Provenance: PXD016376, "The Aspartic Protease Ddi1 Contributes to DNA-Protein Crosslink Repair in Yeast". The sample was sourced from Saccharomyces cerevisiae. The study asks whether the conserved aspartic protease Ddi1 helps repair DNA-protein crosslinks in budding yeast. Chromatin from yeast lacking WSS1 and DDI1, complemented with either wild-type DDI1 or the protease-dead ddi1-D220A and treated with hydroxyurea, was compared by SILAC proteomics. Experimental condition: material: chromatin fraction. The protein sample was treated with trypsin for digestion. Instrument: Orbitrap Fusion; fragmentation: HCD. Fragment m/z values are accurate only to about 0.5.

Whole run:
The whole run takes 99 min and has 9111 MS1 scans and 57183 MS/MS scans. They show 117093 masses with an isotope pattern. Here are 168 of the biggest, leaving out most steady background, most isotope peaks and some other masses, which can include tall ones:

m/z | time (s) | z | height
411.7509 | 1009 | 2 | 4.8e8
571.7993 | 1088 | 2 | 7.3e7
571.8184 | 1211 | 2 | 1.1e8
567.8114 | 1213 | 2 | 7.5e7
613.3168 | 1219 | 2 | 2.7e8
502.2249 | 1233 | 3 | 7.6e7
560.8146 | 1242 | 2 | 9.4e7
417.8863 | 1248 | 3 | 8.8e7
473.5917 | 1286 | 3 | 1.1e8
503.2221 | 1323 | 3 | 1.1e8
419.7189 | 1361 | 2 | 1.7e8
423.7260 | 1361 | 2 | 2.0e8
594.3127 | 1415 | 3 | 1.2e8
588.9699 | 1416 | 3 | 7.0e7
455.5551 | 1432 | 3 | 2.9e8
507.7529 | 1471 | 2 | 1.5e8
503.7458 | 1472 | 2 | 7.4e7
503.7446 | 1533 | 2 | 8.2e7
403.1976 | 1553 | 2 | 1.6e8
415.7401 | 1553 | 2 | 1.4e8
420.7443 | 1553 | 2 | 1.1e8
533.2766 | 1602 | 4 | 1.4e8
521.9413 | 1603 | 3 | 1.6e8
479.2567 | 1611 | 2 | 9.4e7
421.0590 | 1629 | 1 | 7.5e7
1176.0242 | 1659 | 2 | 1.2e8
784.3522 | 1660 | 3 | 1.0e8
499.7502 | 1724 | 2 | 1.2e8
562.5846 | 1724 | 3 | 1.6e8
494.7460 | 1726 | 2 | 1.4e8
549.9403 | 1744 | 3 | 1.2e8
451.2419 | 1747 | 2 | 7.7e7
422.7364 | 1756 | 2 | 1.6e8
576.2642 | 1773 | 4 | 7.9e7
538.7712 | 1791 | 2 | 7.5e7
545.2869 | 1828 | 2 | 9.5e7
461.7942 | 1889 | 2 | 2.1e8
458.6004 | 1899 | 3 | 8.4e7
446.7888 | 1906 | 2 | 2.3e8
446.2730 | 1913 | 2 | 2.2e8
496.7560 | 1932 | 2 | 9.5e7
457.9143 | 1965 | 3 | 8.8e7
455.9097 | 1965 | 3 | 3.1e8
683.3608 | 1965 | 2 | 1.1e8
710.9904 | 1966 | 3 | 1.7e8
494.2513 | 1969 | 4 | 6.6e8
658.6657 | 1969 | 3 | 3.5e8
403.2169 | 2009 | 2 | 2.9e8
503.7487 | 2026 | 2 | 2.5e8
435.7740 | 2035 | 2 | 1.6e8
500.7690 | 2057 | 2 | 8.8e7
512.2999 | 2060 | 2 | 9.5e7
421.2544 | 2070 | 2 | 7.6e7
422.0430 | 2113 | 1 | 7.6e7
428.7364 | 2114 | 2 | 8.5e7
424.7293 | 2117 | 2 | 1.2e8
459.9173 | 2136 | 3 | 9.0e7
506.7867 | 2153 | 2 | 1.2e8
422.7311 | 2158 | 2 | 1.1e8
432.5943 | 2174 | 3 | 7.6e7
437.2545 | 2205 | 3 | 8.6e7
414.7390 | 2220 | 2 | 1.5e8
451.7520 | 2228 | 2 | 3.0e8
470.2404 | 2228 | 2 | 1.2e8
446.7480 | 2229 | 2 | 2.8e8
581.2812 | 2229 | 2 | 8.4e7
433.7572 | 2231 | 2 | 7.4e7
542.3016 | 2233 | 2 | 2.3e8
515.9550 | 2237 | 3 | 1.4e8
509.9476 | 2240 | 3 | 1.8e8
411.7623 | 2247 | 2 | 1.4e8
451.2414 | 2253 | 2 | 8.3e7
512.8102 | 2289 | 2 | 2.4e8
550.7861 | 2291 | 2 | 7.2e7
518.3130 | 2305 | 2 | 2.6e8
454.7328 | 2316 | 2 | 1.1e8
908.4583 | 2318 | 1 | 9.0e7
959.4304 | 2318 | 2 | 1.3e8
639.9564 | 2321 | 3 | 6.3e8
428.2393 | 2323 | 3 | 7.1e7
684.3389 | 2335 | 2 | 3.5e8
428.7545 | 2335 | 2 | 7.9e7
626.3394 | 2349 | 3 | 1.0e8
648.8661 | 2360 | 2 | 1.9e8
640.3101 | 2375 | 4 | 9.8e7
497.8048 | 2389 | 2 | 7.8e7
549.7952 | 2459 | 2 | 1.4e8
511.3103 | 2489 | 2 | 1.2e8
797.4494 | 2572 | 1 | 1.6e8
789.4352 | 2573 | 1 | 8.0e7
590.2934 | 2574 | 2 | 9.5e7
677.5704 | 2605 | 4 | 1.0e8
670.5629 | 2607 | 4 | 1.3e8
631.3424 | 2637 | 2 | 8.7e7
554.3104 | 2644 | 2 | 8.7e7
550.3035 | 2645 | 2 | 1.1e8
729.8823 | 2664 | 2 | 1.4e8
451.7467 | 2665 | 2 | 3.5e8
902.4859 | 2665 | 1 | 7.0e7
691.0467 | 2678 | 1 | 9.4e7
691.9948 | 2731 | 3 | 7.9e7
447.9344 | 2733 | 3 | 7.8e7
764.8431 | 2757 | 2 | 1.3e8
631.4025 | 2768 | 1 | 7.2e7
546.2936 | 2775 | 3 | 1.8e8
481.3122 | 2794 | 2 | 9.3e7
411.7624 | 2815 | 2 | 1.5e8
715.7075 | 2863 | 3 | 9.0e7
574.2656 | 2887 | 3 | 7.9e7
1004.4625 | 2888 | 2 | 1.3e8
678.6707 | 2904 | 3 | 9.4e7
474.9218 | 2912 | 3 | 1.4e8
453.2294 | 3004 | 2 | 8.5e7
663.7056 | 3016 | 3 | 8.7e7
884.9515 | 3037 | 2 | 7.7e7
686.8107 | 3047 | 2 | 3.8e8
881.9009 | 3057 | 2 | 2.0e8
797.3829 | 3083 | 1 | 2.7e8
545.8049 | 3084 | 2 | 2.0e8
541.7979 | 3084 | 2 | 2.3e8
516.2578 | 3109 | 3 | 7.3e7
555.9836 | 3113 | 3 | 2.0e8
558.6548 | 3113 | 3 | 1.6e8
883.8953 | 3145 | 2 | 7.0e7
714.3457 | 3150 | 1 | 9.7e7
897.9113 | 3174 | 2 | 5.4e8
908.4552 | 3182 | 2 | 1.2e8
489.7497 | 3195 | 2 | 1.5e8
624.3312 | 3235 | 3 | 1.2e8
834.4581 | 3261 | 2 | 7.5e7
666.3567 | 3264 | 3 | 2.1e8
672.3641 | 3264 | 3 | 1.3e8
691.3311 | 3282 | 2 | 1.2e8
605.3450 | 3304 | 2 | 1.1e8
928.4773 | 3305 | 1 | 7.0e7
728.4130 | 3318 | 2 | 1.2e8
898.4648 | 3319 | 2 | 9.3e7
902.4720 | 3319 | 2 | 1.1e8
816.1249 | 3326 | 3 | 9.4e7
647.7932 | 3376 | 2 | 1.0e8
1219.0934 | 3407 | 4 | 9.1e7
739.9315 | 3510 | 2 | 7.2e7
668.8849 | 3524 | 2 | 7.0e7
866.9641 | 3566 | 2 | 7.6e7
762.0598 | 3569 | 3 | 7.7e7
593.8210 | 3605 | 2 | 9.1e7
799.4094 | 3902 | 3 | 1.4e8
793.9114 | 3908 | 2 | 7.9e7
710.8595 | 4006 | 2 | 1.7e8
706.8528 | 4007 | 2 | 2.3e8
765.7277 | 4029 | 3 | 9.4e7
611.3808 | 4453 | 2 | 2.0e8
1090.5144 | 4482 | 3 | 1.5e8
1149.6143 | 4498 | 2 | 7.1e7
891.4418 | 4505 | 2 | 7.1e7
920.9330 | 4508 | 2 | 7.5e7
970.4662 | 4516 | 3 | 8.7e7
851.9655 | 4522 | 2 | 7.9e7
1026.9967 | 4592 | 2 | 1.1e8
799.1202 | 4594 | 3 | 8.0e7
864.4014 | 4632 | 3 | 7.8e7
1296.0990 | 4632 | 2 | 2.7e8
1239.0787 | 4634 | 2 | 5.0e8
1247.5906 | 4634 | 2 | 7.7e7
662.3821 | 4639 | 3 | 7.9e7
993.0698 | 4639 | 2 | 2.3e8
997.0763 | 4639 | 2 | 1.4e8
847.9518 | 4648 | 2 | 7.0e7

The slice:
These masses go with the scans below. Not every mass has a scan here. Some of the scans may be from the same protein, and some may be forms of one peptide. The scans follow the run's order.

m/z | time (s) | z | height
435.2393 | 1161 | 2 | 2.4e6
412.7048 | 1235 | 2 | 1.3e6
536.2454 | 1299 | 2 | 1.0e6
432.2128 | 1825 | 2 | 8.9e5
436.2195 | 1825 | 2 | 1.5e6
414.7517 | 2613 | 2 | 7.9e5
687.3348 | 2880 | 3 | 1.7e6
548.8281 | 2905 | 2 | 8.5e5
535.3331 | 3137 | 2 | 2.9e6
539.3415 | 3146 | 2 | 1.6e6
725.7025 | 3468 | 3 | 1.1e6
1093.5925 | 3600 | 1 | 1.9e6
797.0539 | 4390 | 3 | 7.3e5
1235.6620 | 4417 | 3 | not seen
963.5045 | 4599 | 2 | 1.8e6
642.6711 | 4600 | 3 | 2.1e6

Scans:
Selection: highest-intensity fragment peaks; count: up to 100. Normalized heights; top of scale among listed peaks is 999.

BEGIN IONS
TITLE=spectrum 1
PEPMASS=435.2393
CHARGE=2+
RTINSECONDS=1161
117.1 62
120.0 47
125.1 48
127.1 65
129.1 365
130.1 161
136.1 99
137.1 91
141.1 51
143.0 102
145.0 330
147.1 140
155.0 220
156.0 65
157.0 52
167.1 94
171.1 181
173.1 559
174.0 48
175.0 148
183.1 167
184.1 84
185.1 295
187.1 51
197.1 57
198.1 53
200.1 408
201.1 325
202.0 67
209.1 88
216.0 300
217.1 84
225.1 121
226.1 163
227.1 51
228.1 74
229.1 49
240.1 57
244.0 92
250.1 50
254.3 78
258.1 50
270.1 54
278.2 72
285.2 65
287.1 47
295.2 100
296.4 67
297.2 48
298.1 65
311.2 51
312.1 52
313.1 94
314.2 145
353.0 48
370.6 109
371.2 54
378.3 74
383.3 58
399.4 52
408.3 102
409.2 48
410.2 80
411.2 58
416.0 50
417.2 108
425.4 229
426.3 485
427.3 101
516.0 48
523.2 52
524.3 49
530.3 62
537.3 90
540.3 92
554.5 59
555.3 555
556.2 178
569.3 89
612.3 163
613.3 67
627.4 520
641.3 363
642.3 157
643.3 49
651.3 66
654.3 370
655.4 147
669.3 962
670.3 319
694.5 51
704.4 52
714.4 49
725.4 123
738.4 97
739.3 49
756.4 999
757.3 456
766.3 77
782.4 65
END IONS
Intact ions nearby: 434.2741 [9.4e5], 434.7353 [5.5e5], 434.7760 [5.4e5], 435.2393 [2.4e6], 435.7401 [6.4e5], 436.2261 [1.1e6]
Peptide candidates: {"LSGGELQR(+10.01)": 0.99}
Peak labels:
167.1: y1-H2O
173.1: a2
183.1: b2-H2O
185.1: y1
240.1: b3-H2O
258.1: b3
295.2: y2-H2O
313.1: y2
408.3: y3-H2O
537.3: y4-H2O
555.3: y4
556.2: y4 isotope
612.3: y5
613.3: y5 isotope
669.3: y6
670.3: y6 isotope
738.4: y7-H2O
756.4: y7
757.3: y7 isotope

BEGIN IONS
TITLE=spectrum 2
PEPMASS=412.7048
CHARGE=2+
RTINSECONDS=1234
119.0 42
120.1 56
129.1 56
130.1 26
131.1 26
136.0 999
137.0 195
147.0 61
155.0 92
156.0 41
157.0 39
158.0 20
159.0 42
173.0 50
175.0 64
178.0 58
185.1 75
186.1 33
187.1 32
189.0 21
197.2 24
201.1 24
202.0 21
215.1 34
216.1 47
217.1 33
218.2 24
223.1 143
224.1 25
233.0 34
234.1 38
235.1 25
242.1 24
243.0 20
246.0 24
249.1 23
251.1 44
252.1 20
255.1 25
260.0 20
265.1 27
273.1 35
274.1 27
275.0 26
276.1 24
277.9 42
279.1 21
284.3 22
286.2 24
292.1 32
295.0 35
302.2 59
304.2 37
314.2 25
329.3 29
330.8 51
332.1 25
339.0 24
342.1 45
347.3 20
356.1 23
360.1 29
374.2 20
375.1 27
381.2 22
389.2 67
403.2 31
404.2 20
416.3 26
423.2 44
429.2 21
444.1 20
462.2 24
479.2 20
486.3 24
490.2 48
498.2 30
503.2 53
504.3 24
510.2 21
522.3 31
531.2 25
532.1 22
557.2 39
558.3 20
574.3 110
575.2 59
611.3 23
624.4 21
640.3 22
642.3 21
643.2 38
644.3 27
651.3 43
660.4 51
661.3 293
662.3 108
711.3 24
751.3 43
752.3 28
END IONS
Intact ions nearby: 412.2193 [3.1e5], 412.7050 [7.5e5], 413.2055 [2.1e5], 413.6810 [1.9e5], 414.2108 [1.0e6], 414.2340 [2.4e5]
Peptide candidates: {"YSANSFK(+8.01)": 0.99}
Peak labels:
120.1: Imm-F
155.0: y1
223.1: a2
233.0: b2-H2O
251.1: b2
302.2: y2
304.2: b3-H2O
389.2: y3
486.3: y4-NH3
574.3: y5
661.3: y6
662.3: y6 isotope

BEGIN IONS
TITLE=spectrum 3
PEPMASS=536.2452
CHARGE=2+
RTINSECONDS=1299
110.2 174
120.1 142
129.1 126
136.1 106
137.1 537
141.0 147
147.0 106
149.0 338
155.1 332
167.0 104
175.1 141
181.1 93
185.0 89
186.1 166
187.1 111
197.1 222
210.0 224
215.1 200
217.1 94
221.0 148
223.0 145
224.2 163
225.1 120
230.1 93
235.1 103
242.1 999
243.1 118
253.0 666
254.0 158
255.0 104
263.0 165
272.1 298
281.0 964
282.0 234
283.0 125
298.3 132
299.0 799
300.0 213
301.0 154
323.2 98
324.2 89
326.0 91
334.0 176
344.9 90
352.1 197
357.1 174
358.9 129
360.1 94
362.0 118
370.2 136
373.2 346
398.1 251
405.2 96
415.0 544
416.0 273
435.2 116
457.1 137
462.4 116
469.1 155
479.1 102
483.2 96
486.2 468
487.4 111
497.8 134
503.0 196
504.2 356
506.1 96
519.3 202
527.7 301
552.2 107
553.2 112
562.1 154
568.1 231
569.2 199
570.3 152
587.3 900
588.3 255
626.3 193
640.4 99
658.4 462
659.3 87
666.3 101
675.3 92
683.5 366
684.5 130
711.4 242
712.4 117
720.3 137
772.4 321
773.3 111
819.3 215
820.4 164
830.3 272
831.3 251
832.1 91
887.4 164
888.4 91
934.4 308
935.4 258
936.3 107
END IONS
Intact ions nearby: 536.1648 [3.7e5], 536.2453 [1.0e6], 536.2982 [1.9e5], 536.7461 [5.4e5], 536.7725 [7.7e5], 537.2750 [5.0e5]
Peptide candidates: {"HDVTDFDSK(+8.01)": 0.99}
Peak labels:
120.1: Imm-F
137.1: y1-H2O
155.1: y1
224.2: y2-H2O
235.1: b2-H2O
242.1: y2
253.0: b2
334.0: b3-H2O
352.1: b3
357.1: y3
435.2: b4-H2O
504.2: y4
568.1: b5
720.3: y6
819.3: y7
830.3: b7
934.4: y8

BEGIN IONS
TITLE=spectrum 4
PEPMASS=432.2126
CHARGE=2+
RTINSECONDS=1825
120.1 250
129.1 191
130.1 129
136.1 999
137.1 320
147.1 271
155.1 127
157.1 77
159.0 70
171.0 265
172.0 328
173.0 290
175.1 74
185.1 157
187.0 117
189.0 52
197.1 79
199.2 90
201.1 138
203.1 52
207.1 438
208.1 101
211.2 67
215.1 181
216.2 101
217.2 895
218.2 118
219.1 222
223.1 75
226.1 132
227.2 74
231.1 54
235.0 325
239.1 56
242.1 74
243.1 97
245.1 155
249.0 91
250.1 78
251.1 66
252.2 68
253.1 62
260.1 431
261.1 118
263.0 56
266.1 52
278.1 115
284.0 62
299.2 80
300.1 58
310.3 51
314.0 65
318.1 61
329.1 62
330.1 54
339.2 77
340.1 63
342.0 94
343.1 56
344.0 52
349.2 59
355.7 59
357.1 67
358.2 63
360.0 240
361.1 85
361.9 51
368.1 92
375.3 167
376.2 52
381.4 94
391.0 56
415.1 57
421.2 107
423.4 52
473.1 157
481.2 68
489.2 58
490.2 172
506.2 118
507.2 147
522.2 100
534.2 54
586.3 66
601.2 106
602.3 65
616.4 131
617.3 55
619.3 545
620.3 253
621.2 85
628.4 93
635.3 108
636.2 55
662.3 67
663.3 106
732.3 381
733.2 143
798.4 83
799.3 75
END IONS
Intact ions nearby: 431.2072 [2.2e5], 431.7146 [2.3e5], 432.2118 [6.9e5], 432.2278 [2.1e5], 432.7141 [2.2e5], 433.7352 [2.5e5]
Peptide candidates: {"MLEDDIK": 0.99}
Peak labels:
129.1: y1-H2O
147.1: y1
217.2: a2
245.1: b2
260.1: y2
375.3: y3
376.2: y3 isotope
489.2: b4
490.2: y4
586.3: b5-H2O
601.2: y5-H2O
619.3: y5
620.3: y5 isotope
732.3: y6
733.2: y6 isotope

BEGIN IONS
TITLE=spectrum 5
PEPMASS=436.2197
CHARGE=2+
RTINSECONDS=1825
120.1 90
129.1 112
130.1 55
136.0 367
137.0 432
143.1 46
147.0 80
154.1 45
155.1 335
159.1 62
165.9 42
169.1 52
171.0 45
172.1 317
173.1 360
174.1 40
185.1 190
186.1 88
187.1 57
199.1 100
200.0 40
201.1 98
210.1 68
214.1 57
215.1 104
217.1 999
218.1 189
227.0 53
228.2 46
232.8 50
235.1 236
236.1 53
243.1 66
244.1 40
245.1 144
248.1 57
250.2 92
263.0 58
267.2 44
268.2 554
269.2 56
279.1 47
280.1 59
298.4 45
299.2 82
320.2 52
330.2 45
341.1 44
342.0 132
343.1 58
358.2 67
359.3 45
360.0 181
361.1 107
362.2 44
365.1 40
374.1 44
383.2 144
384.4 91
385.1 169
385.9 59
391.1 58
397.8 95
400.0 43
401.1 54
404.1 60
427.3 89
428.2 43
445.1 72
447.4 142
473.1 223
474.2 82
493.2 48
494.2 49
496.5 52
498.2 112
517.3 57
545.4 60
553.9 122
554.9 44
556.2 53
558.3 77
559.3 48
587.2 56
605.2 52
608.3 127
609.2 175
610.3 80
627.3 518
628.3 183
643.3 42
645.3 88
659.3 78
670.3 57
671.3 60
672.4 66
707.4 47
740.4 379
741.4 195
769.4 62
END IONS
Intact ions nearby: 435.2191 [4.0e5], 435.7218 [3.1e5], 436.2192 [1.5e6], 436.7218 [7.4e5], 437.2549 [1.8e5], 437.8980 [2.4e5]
Against scan 4, the neutral mass is about 8.01 Da heavier. The peaks in common include scan 4's b2. Moved by the same mass: that scan's y1 to 155.1, y2 to 268.2, y3 to 383.2, y4 to 498.2, y5 to 627.3.
Peptide candidates: {"MLEDDIK(+8.01)": 0.99}
Peak labels:
137.0: y1-H2O
155.1: y1
217.1: a2
227.0: b2-H2O
245.1: b2
250.2: y2-H2O
268.2: y2
365.1: y3-H2O
374.1: b3
383.2: y3
427.3: precursor-H2O++
498.2: y4
609.2: y5-H2O
627.3: y5
628.3: y5 isotope
740.4: y6
741.4: y6 isotope

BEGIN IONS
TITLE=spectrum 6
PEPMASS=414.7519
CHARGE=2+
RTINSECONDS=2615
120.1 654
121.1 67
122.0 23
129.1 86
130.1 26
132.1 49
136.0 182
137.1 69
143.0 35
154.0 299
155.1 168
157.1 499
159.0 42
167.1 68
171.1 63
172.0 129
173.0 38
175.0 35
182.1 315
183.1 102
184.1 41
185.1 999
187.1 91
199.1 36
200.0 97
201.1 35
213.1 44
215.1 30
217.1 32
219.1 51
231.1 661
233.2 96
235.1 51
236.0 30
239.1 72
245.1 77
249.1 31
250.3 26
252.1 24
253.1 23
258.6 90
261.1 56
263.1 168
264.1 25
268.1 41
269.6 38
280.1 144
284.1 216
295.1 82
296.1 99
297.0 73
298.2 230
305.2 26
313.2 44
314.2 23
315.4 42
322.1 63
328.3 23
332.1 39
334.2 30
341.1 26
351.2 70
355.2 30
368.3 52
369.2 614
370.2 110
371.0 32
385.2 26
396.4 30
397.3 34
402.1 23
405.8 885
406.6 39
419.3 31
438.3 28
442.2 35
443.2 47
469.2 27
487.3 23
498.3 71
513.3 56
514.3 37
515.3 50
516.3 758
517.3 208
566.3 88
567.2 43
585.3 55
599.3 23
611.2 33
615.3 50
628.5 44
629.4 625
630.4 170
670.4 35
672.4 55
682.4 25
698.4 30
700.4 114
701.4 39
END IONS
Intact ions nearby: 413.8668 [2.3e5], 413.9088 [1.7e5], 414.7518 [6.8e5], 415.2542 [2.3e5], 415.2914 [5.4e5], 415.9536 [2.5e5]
Peptide candidates: {"QALFALR(+10.01)": 0.99}
Peak labels:
120.1: Imm-F
167.1: y1-H2O
172.0: a2
182.1: b2-H2O
185.1: y1
200.0: b2
258.6: y4++
280.1: y2-H2O
295.1: b3-H2O
296.1: b3-NH3
298.2: y2
313.2: b3
369.2: y3
370.2: y3 isotope
405.8: precursor-H2O++
442.2: b4-H2O
443.2: b4-NH3
513.3: b5-H2O
516.3: y4
517.3: y4 isotope
629.4: y5
630.4: y5 isotope
700.4: y6
701.4: y6 isotope

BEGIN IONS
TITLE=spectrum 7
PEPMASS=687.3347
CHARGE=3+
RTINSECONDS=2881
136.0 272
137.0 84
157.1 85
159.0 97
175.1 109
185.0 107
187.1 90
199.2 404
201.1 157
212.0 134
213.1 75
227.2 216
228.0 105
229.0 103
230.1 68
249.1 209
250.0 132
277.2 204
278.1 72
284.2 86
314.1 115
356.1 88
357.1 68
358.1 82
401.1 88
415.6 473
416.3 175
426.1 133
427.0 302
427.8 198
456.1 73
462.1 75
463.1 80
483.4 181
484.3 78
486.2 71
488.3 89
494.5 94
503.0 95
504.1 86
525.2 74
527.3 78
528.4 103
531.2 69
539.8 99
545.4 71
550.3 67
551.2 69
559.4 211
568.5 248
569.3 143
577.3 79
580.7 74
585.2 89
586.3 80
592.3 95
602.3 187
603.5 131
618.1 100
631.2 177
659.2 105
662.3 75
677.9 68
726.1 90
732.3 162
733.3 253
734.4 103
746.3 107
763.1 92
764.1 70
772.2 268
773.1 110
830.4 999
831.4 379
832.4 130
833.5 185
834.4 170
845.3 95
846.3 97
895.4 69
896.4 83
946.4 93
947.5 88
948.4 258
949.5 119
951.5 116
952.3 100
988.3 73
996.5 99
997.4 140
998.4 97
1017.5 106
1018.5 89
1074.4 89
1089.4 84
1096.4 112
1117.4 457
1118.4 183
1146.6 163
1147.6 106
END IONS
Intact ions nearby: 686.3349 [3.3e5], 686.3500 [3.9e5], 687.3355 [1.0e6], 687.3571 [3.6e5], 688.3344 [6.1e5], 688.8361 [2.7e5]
Peptide candidates: {"ASDNSRPMEEIPMNSIIR": 0.99}
Peak labels:
157.1: y1-H2O
159.0: b2
175.1: y1
415.6: y7++
488.3: y4
550.3: b10-H2O++
559.4: b10++
585.2: y5-NH3
602.3: y5
631.2: b6
733.3: y6
734.4: y6 isotope
830.4: y7
831.4: y7 isotope
951.5: y16++
988.3: b9
1117.4: b10
1118.4: b10 isotope

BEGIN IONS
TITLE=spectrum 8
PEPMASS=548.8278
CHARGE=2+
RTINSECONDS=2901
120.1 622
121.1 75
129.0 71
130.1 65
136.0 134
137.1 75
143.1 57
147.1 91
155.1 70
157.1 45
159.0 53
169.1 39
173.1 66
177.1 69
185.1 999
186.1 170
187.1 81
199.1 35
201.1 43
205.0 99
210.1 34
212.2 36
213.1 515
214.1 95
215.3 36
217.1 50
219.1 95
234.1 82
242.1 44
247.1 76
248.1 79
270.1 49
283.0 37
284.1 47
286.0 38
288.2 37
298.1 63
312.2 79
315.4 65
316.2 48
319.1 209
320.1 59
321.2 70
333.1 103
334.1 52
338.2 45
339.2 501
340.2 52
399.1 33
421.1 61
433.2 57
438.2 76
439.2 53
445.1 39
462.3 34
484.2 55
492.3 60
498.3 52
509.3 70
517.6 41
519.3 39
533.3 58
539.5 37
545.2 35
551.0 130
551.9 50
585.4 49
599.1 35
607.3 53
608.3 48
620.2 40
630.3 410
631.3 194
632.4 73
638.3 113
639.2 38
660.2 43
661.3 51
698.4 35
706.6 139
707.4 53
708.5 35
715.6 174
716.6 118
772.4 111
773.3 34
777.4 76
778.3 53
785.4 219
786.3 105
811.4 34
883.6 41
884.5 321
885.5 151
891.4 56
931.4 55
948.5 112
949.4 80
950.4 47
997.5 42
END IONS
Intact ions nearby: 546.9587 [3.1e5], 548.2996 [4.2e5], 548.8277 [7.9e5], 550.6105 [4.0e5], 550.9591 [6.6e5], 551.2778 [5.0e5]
Peptide candidates: {"VIVFEGIPSK(+8.01)": 0.99}
Peak labels:
120.1: Imm-F
155.1: y1
185.1: a2
213.1: b2
242.1: y2
312.2: b3
321.2: y3-H2O
339.2: y3
492.3: y5-NH3
509.3: y5
638.3: y6
639.2: y6 isotope
785.4: y7
786.3: y7 isotope
884.5: y8
885.5: y8 isotope
997.5: y9

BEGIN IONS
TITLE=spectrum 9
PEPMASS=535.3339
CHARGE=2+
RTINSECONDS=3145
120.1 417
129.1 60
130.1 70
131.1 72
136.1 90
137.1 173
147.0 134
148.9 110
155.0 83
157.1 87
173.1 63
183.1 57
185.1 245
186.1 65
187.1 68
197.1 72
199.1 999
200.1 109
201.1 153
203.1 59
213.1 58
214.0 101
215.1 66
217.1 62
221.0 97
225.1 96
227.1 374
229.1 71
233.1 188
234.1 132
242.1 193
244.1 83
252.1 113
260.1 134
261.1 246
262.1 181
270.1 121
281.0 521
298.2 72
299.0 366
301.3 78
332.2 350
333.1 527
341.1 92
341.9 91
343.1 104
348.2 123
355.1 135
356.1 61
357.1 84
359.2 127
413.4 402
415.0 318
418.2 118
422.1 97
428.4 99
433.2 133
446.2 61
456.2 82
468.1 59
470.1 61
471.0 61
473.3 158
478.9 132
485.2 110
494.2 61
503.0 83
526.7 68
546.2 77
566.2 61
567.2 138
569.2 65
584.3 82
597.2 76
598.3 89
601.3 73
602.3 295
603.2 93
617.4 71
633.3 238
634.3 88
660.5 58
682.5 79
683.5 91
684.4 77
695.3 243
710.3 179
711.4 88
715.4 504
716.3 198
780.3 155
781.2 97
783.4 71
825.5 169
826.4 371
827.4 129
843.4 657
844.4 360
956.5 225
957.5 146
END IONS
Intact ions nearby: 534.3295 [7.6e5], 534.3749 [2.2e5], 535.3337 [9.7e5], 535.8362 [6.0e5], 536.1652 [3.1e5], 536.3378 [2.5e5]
Peptide candidates: {"ILQLENVLK": 0.99}
Peak labels:
129.1: y1-H2O
130.1: y1-NH3
147.0: y1
199.1: a2
227.1: b2
242.1: y2-H2O
260.1: y2
355.1: b3
359.2: y3
456.2: y4-NH3
468.1: b4
473.3: y4
478.9: y8++
584.3: y5-H2O
597.2: b5
602.3: y5
603.2: y5 isotope
715.4: y6
716.3: y6 isotope
826.4: y7-NH3
827.4: y7-NH3 isotope
843.4: y7
844.4: y7 isotope
956.5: y8
957.5: y8 isotope

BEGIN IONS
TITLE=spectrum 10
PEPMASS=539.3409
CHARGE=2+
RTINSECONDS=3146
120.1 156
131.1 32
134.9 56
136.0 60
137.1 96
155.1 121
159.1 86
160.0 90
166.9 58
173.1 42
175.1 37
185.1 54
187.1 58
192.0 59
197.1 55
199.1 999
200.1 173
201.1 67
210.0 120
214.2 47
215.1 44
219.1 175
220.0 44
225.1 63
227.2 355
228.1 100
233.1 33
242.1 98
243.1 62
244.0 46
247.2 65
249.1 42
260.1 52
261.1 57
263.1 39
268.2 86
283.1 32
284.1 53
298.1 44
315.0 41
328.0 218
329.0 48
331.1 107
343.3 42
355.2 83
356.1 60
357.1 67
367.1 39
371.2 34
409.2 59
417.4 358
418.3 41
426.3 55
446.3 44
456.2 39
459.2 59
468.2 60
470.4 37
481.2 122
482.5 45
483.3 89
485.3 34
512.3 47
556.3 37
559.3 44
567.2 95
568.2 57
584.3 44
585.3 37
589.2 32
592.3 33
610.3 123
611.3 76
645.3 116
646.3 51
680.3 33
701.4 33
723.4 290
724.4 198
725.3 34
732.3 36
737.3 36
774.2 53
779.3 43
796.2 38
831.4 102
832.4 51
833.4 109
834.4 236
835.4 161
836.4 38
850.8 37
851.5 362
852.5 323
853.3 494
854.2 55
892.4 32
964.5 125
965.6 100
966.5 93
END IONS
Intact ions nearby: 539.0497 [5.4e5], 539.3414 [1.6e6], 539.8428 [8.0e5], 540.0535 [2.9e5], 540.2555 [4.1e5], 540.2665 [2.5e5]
Relative to scan 9, the neutral mass is about 8.01 Da heavier. Shared peaks include that scan's b2 and b3. Shifted by that mass: that scan's y1 to 155.1, y2 to 268.2, y4 to 481.2, y5 to 610.3, y6 to 723.4.
Peptide candidates: {"ILQLENVLK(+8.01)": 0.99}
Peak labels:
137.1: y1-H2O
155.1: y1
199.1: a2
227.2: b2
268.2: y2
355.2: b3
417.4: y7-H2O++
481.2: y4
592.3: y5-H2O
610.3: y5
723.4: y6
834.4: y7-NH3
835.4: y7-NH3 isotope
851.5: y7
964.5: y8

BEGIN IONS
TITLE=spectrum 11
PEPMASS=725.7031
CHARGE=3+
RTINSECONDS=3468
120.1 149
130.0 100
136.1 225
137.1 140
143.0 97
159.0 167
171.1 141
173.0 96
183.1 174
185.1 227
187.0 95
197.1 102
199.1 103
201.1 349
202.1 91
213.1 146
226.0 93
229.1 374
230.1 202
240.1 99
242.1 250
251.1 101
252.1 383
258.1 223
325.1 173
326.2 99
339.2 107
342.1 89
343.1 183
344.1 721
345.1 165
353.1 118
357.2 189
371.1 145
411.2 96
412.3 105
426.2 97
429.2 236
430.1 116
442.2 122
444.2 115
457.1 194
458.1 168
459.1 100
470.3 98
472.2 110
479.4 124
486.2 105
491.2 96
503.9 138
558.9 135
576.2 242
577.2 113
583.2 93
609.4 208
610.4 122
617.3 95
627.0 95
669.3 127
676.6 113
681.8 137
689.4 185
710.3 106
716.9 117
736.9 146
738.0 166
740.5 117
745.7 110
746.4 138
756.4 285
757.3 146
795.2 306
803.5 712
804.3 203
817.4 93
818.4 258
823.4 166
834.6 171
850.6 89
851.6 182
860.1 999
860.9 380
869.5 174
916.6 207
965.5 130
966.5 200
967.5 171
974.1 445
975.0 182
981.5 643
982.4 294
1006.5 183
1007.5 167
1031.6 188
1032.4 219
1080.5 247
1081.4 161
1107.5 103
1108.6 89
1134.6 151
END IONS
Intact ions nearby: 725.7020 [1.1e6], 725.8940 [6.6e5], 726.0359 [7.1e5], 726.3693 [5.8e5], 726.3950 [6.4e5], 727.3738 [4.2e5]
Relative to scan 1, the neutral mass is about 1305.62 Da heavier. Shared peaks include scan 1's y1, y6 and y7.
Peptide candidates: {"IDDIIDQEVQHLSGGELQR(+10.01)": 0.99}
Peak labels:
185.1: y1
201.1: a2
229.1: b2
344.1: b3
426.2: y3
457.1: b4
503.9: y9++
617.3: y11++
669.3: y6
681.8: y12++
710.3: b12++
756.4: y7
757.3: y7 isotope
803.5: y14++
860.1: y15++
869.5: y8
916.6: y16++
974.1: y17++
1006.5: y9
1031.6: y18++
1134.6: y10

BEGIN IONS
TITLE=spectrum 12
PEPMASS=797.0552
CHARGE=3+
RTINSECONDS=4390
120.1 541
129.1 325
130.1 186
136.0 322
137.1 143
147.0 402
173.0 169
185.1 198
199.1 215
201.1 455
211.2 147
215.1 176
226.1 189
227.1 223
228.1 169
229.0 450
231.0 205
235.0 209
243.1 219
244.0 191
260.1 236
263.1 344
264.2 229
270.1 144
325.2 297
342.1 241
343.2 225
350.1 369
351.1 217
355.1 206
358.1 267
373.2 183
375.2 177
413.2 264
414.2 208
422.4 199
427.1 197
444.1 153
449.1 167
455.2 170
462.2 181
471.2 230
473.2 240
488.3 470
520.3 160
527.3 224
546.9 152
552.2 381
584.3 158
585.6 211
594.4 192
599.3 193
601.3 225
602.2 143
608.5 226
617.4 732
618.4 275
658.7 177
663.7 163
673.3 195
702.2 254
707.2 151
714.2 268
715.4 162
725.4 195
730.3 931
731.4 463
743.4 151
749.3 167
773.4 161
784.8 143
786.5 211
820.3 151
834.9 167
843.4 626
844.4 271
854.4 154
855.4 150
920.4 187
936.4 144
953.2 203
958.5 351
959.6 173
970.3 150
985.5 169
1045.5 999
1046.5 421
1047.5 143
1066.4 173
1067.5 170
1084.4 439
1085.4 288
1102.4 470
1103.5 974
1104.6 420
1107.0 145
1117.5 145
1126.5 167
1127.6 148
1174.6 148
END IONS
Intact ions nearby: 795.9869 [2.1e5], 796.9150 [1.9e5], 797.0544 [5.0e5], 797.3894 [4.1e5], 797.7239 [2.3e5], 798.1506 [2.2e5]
Peptide candidates: {"ENEEKLEDDLESDLLEDIIK": 0.95}
Peak labels:
129.1: y1-H2O
147.0: y1
227.1: b2-NH3
243.1: y2-NH3
260.1: y2
373.2: y3
422.4: y7++
488.3: y4
552.2: b9++
599.3: y5-H2O or b10-H2O++
608.5: b10++
617.4: y5
618.4: y5 isotope
730.3: y6
731.4: y6 isotope
743.4: b6
843.4: y7
844.4: y7 isotope
958.5: y8
959.6: y8 isotope
970.3: b8-NH3
1045.5: y9
1046.5: y9 isotope
1084.4: b9-H2O
1102.4: b9
1174.6: y10

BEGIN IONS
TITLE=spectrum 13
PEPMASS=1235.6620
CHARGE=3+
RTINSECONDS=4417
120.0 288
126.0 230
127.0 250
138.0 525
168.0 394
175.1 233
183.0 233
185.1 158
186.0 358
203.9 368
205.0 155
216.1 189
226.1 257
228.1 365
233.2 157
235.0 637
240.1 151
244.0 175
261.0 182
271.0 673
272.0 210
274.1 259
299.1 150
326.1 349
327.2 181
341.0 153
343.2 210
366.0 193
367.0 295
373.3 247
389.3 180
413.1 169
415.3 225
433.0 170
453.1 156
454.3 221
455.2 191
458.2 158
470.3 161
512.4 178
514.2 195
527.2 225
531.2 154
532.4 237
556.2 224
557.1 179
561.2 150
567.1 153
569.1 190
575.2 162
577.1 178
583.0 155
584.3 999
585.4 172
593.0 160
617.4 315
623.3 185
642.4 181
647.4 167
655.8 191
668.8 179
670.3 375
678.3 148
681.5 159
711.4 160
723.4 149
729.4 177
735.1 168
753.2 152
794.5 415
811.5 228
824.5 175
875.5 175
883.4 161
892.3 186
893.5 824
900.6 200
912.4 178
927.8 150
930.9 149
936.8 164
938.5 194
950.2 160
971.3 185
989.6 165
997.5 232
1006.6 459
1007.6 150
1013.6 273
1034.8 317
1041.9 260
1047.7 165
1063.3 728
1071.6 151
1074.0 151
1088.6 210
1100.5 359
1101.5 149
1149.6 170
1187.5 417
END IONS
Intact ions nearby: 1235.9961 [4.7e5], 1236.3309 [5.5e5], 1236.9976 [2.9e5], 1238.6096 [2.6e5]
Peptide candidates: {"RIQSVPLVIGQFLEPIDQNTGIVSSTTGMSYVVR": 0.99}
Peak labels:
120.0: Imm-F
175.1: y1
274.1: y2
373.3: y3
532.4: b10++
584.3: b5
585.4: b5 isotope
623.3: y5
670.3: b12++
681.5: b6
794.5: b7
811.5: y7
875.5: b8-H2O
893.5: b8
900.6: y17++
912.4: y8
989.6: b9-NH3
1006.6: b9
1007.6: b9 isotope
1013.6: y9
1063.3: y20++
1100.5: y10
1101.5: y10 isotope
1187.5: y11

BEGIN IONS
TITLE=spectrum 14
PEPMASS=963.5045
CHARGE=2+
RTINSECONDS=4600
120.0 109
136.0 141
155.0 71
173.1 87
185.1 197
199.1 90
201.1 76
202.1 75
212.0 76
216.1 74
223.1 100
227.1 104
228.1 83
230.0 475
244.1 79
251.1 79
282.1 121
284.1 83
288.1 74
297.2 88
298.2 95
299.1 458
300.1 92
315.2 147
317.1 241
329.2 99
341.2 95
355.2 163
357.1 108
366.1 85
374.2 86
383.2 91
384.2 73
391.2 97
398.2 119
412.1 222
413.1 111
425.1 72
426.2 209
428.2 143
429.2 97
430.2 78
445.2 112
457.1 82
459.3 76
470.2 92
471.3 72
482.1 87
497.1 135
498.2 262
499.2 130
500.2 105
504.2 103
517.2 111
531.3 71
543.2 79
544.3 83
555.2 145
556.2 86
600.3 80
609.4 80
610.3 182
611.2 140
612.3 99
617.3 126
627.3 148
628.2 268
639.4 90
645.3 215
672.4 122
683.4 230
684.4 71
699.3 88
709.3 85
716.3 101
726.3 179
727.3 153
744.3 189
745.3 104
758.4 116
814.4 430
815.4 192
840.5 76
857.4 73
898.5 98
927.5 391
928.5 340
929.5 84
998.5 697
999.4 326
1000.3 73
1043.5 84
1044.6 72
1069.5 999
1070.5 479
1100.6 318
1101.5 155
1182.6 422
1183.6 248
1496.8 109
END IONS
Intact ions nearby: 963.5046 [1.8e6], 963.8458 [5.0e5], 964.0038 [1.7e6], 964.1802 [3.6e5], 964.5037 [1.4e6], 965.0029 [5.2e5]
Peptide candidates: {"NDSLSGAVIAAIMQEAGLR(+10.01)": 0.99}
Peak labels:
185.1: y1
212.0: b2-H2O
230.0: b2
298.2: y2
299.1: b3-H2O
317.1: b3
355.2: y3
412.1: b4-H2O
426.2: y4
430.2: b4
517.2: b5
555.2: y5
617.3: a7
627.3: b7-H2O
628.2: b7-NH3
645.3: b7
683.4: y6
684.4: y6 isotope
716.3: a8
726.3: b8-H2O
744.3: b8
745.3: b8 isotope
814.4: y7
815.4: y7 isotope
857.4: b9
927.5: y8
998.5: y9
1069.5: y10
1070.5: y10 isotope
1182.6: y11
1183.6: y11 isotope
1496.8: y15

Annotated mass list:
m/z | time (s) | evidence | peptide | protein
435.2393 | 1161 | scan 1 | LSGGELQR(+10.01) | RLI1
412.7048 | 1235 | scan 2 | YSANSFK(+8.01) | RLI1
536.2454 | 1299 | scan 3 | HDVTDFDSK(+8.01) | MRP8
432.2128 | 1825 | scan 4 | MLEDDIK | RLI1
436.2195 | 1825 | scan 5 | MLEDDIK(+8.01) | RLI1
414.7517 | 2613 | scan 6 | QALFALR(+10.01) | ARD1
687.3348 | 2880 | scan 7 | ASDNSRPMEEIPMNSIIR | VPS29
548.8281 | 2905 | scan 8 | VIVFEGIPSK(+8.01) | RLI1
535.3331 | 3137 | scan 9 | ILQLENVLK | RLI1
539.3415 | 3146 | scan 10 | ILQLENVLK(+8.01) | RLI1
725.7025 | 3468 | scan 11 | IDDIIDQEVQHLSGGELQR(+10.01) | RLI1
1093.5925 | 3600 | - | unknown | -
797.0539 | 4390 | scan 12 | ENEEKLEDDLESDLLEDIIK | ARD1
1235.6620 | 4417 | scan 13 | RIQSVPLVIGQFLEPIDQNTGIVSSTTGMSYVVR | RPT3
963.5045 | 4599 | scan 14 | NDSLSGAVIAAIMQEAGLR(+10.01) | RPT3
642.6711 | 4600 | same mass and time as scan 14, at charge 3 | NDSLSGAVIAAIMQEAGLR(+10.01) | RPT3

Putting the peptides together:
- Scans 1, 2, 4, 5, 8, 9, 10 and 11: 6 peptides of Translation initiation factor RLI1 (RLI1, Q03195). These scans cover residues 87-93, 159-165, 208-216, 222-229, 457-475 and 538-547 of its 608 residues.
- Scans 6 and 12: 2 peptides of N-terminal acetyltransferase A complex catalytic subunit ARD1 (ARD1, P07347). These scans cover residues 136-142 and 211-230 of its 238 residues.
- Scans 13 and 14: 2 peptides of 26S proteasome regulatory subunit 6B homolog (RPT3, P33298). These scans cover residues 88-121 and 375-393 of its 428 residues.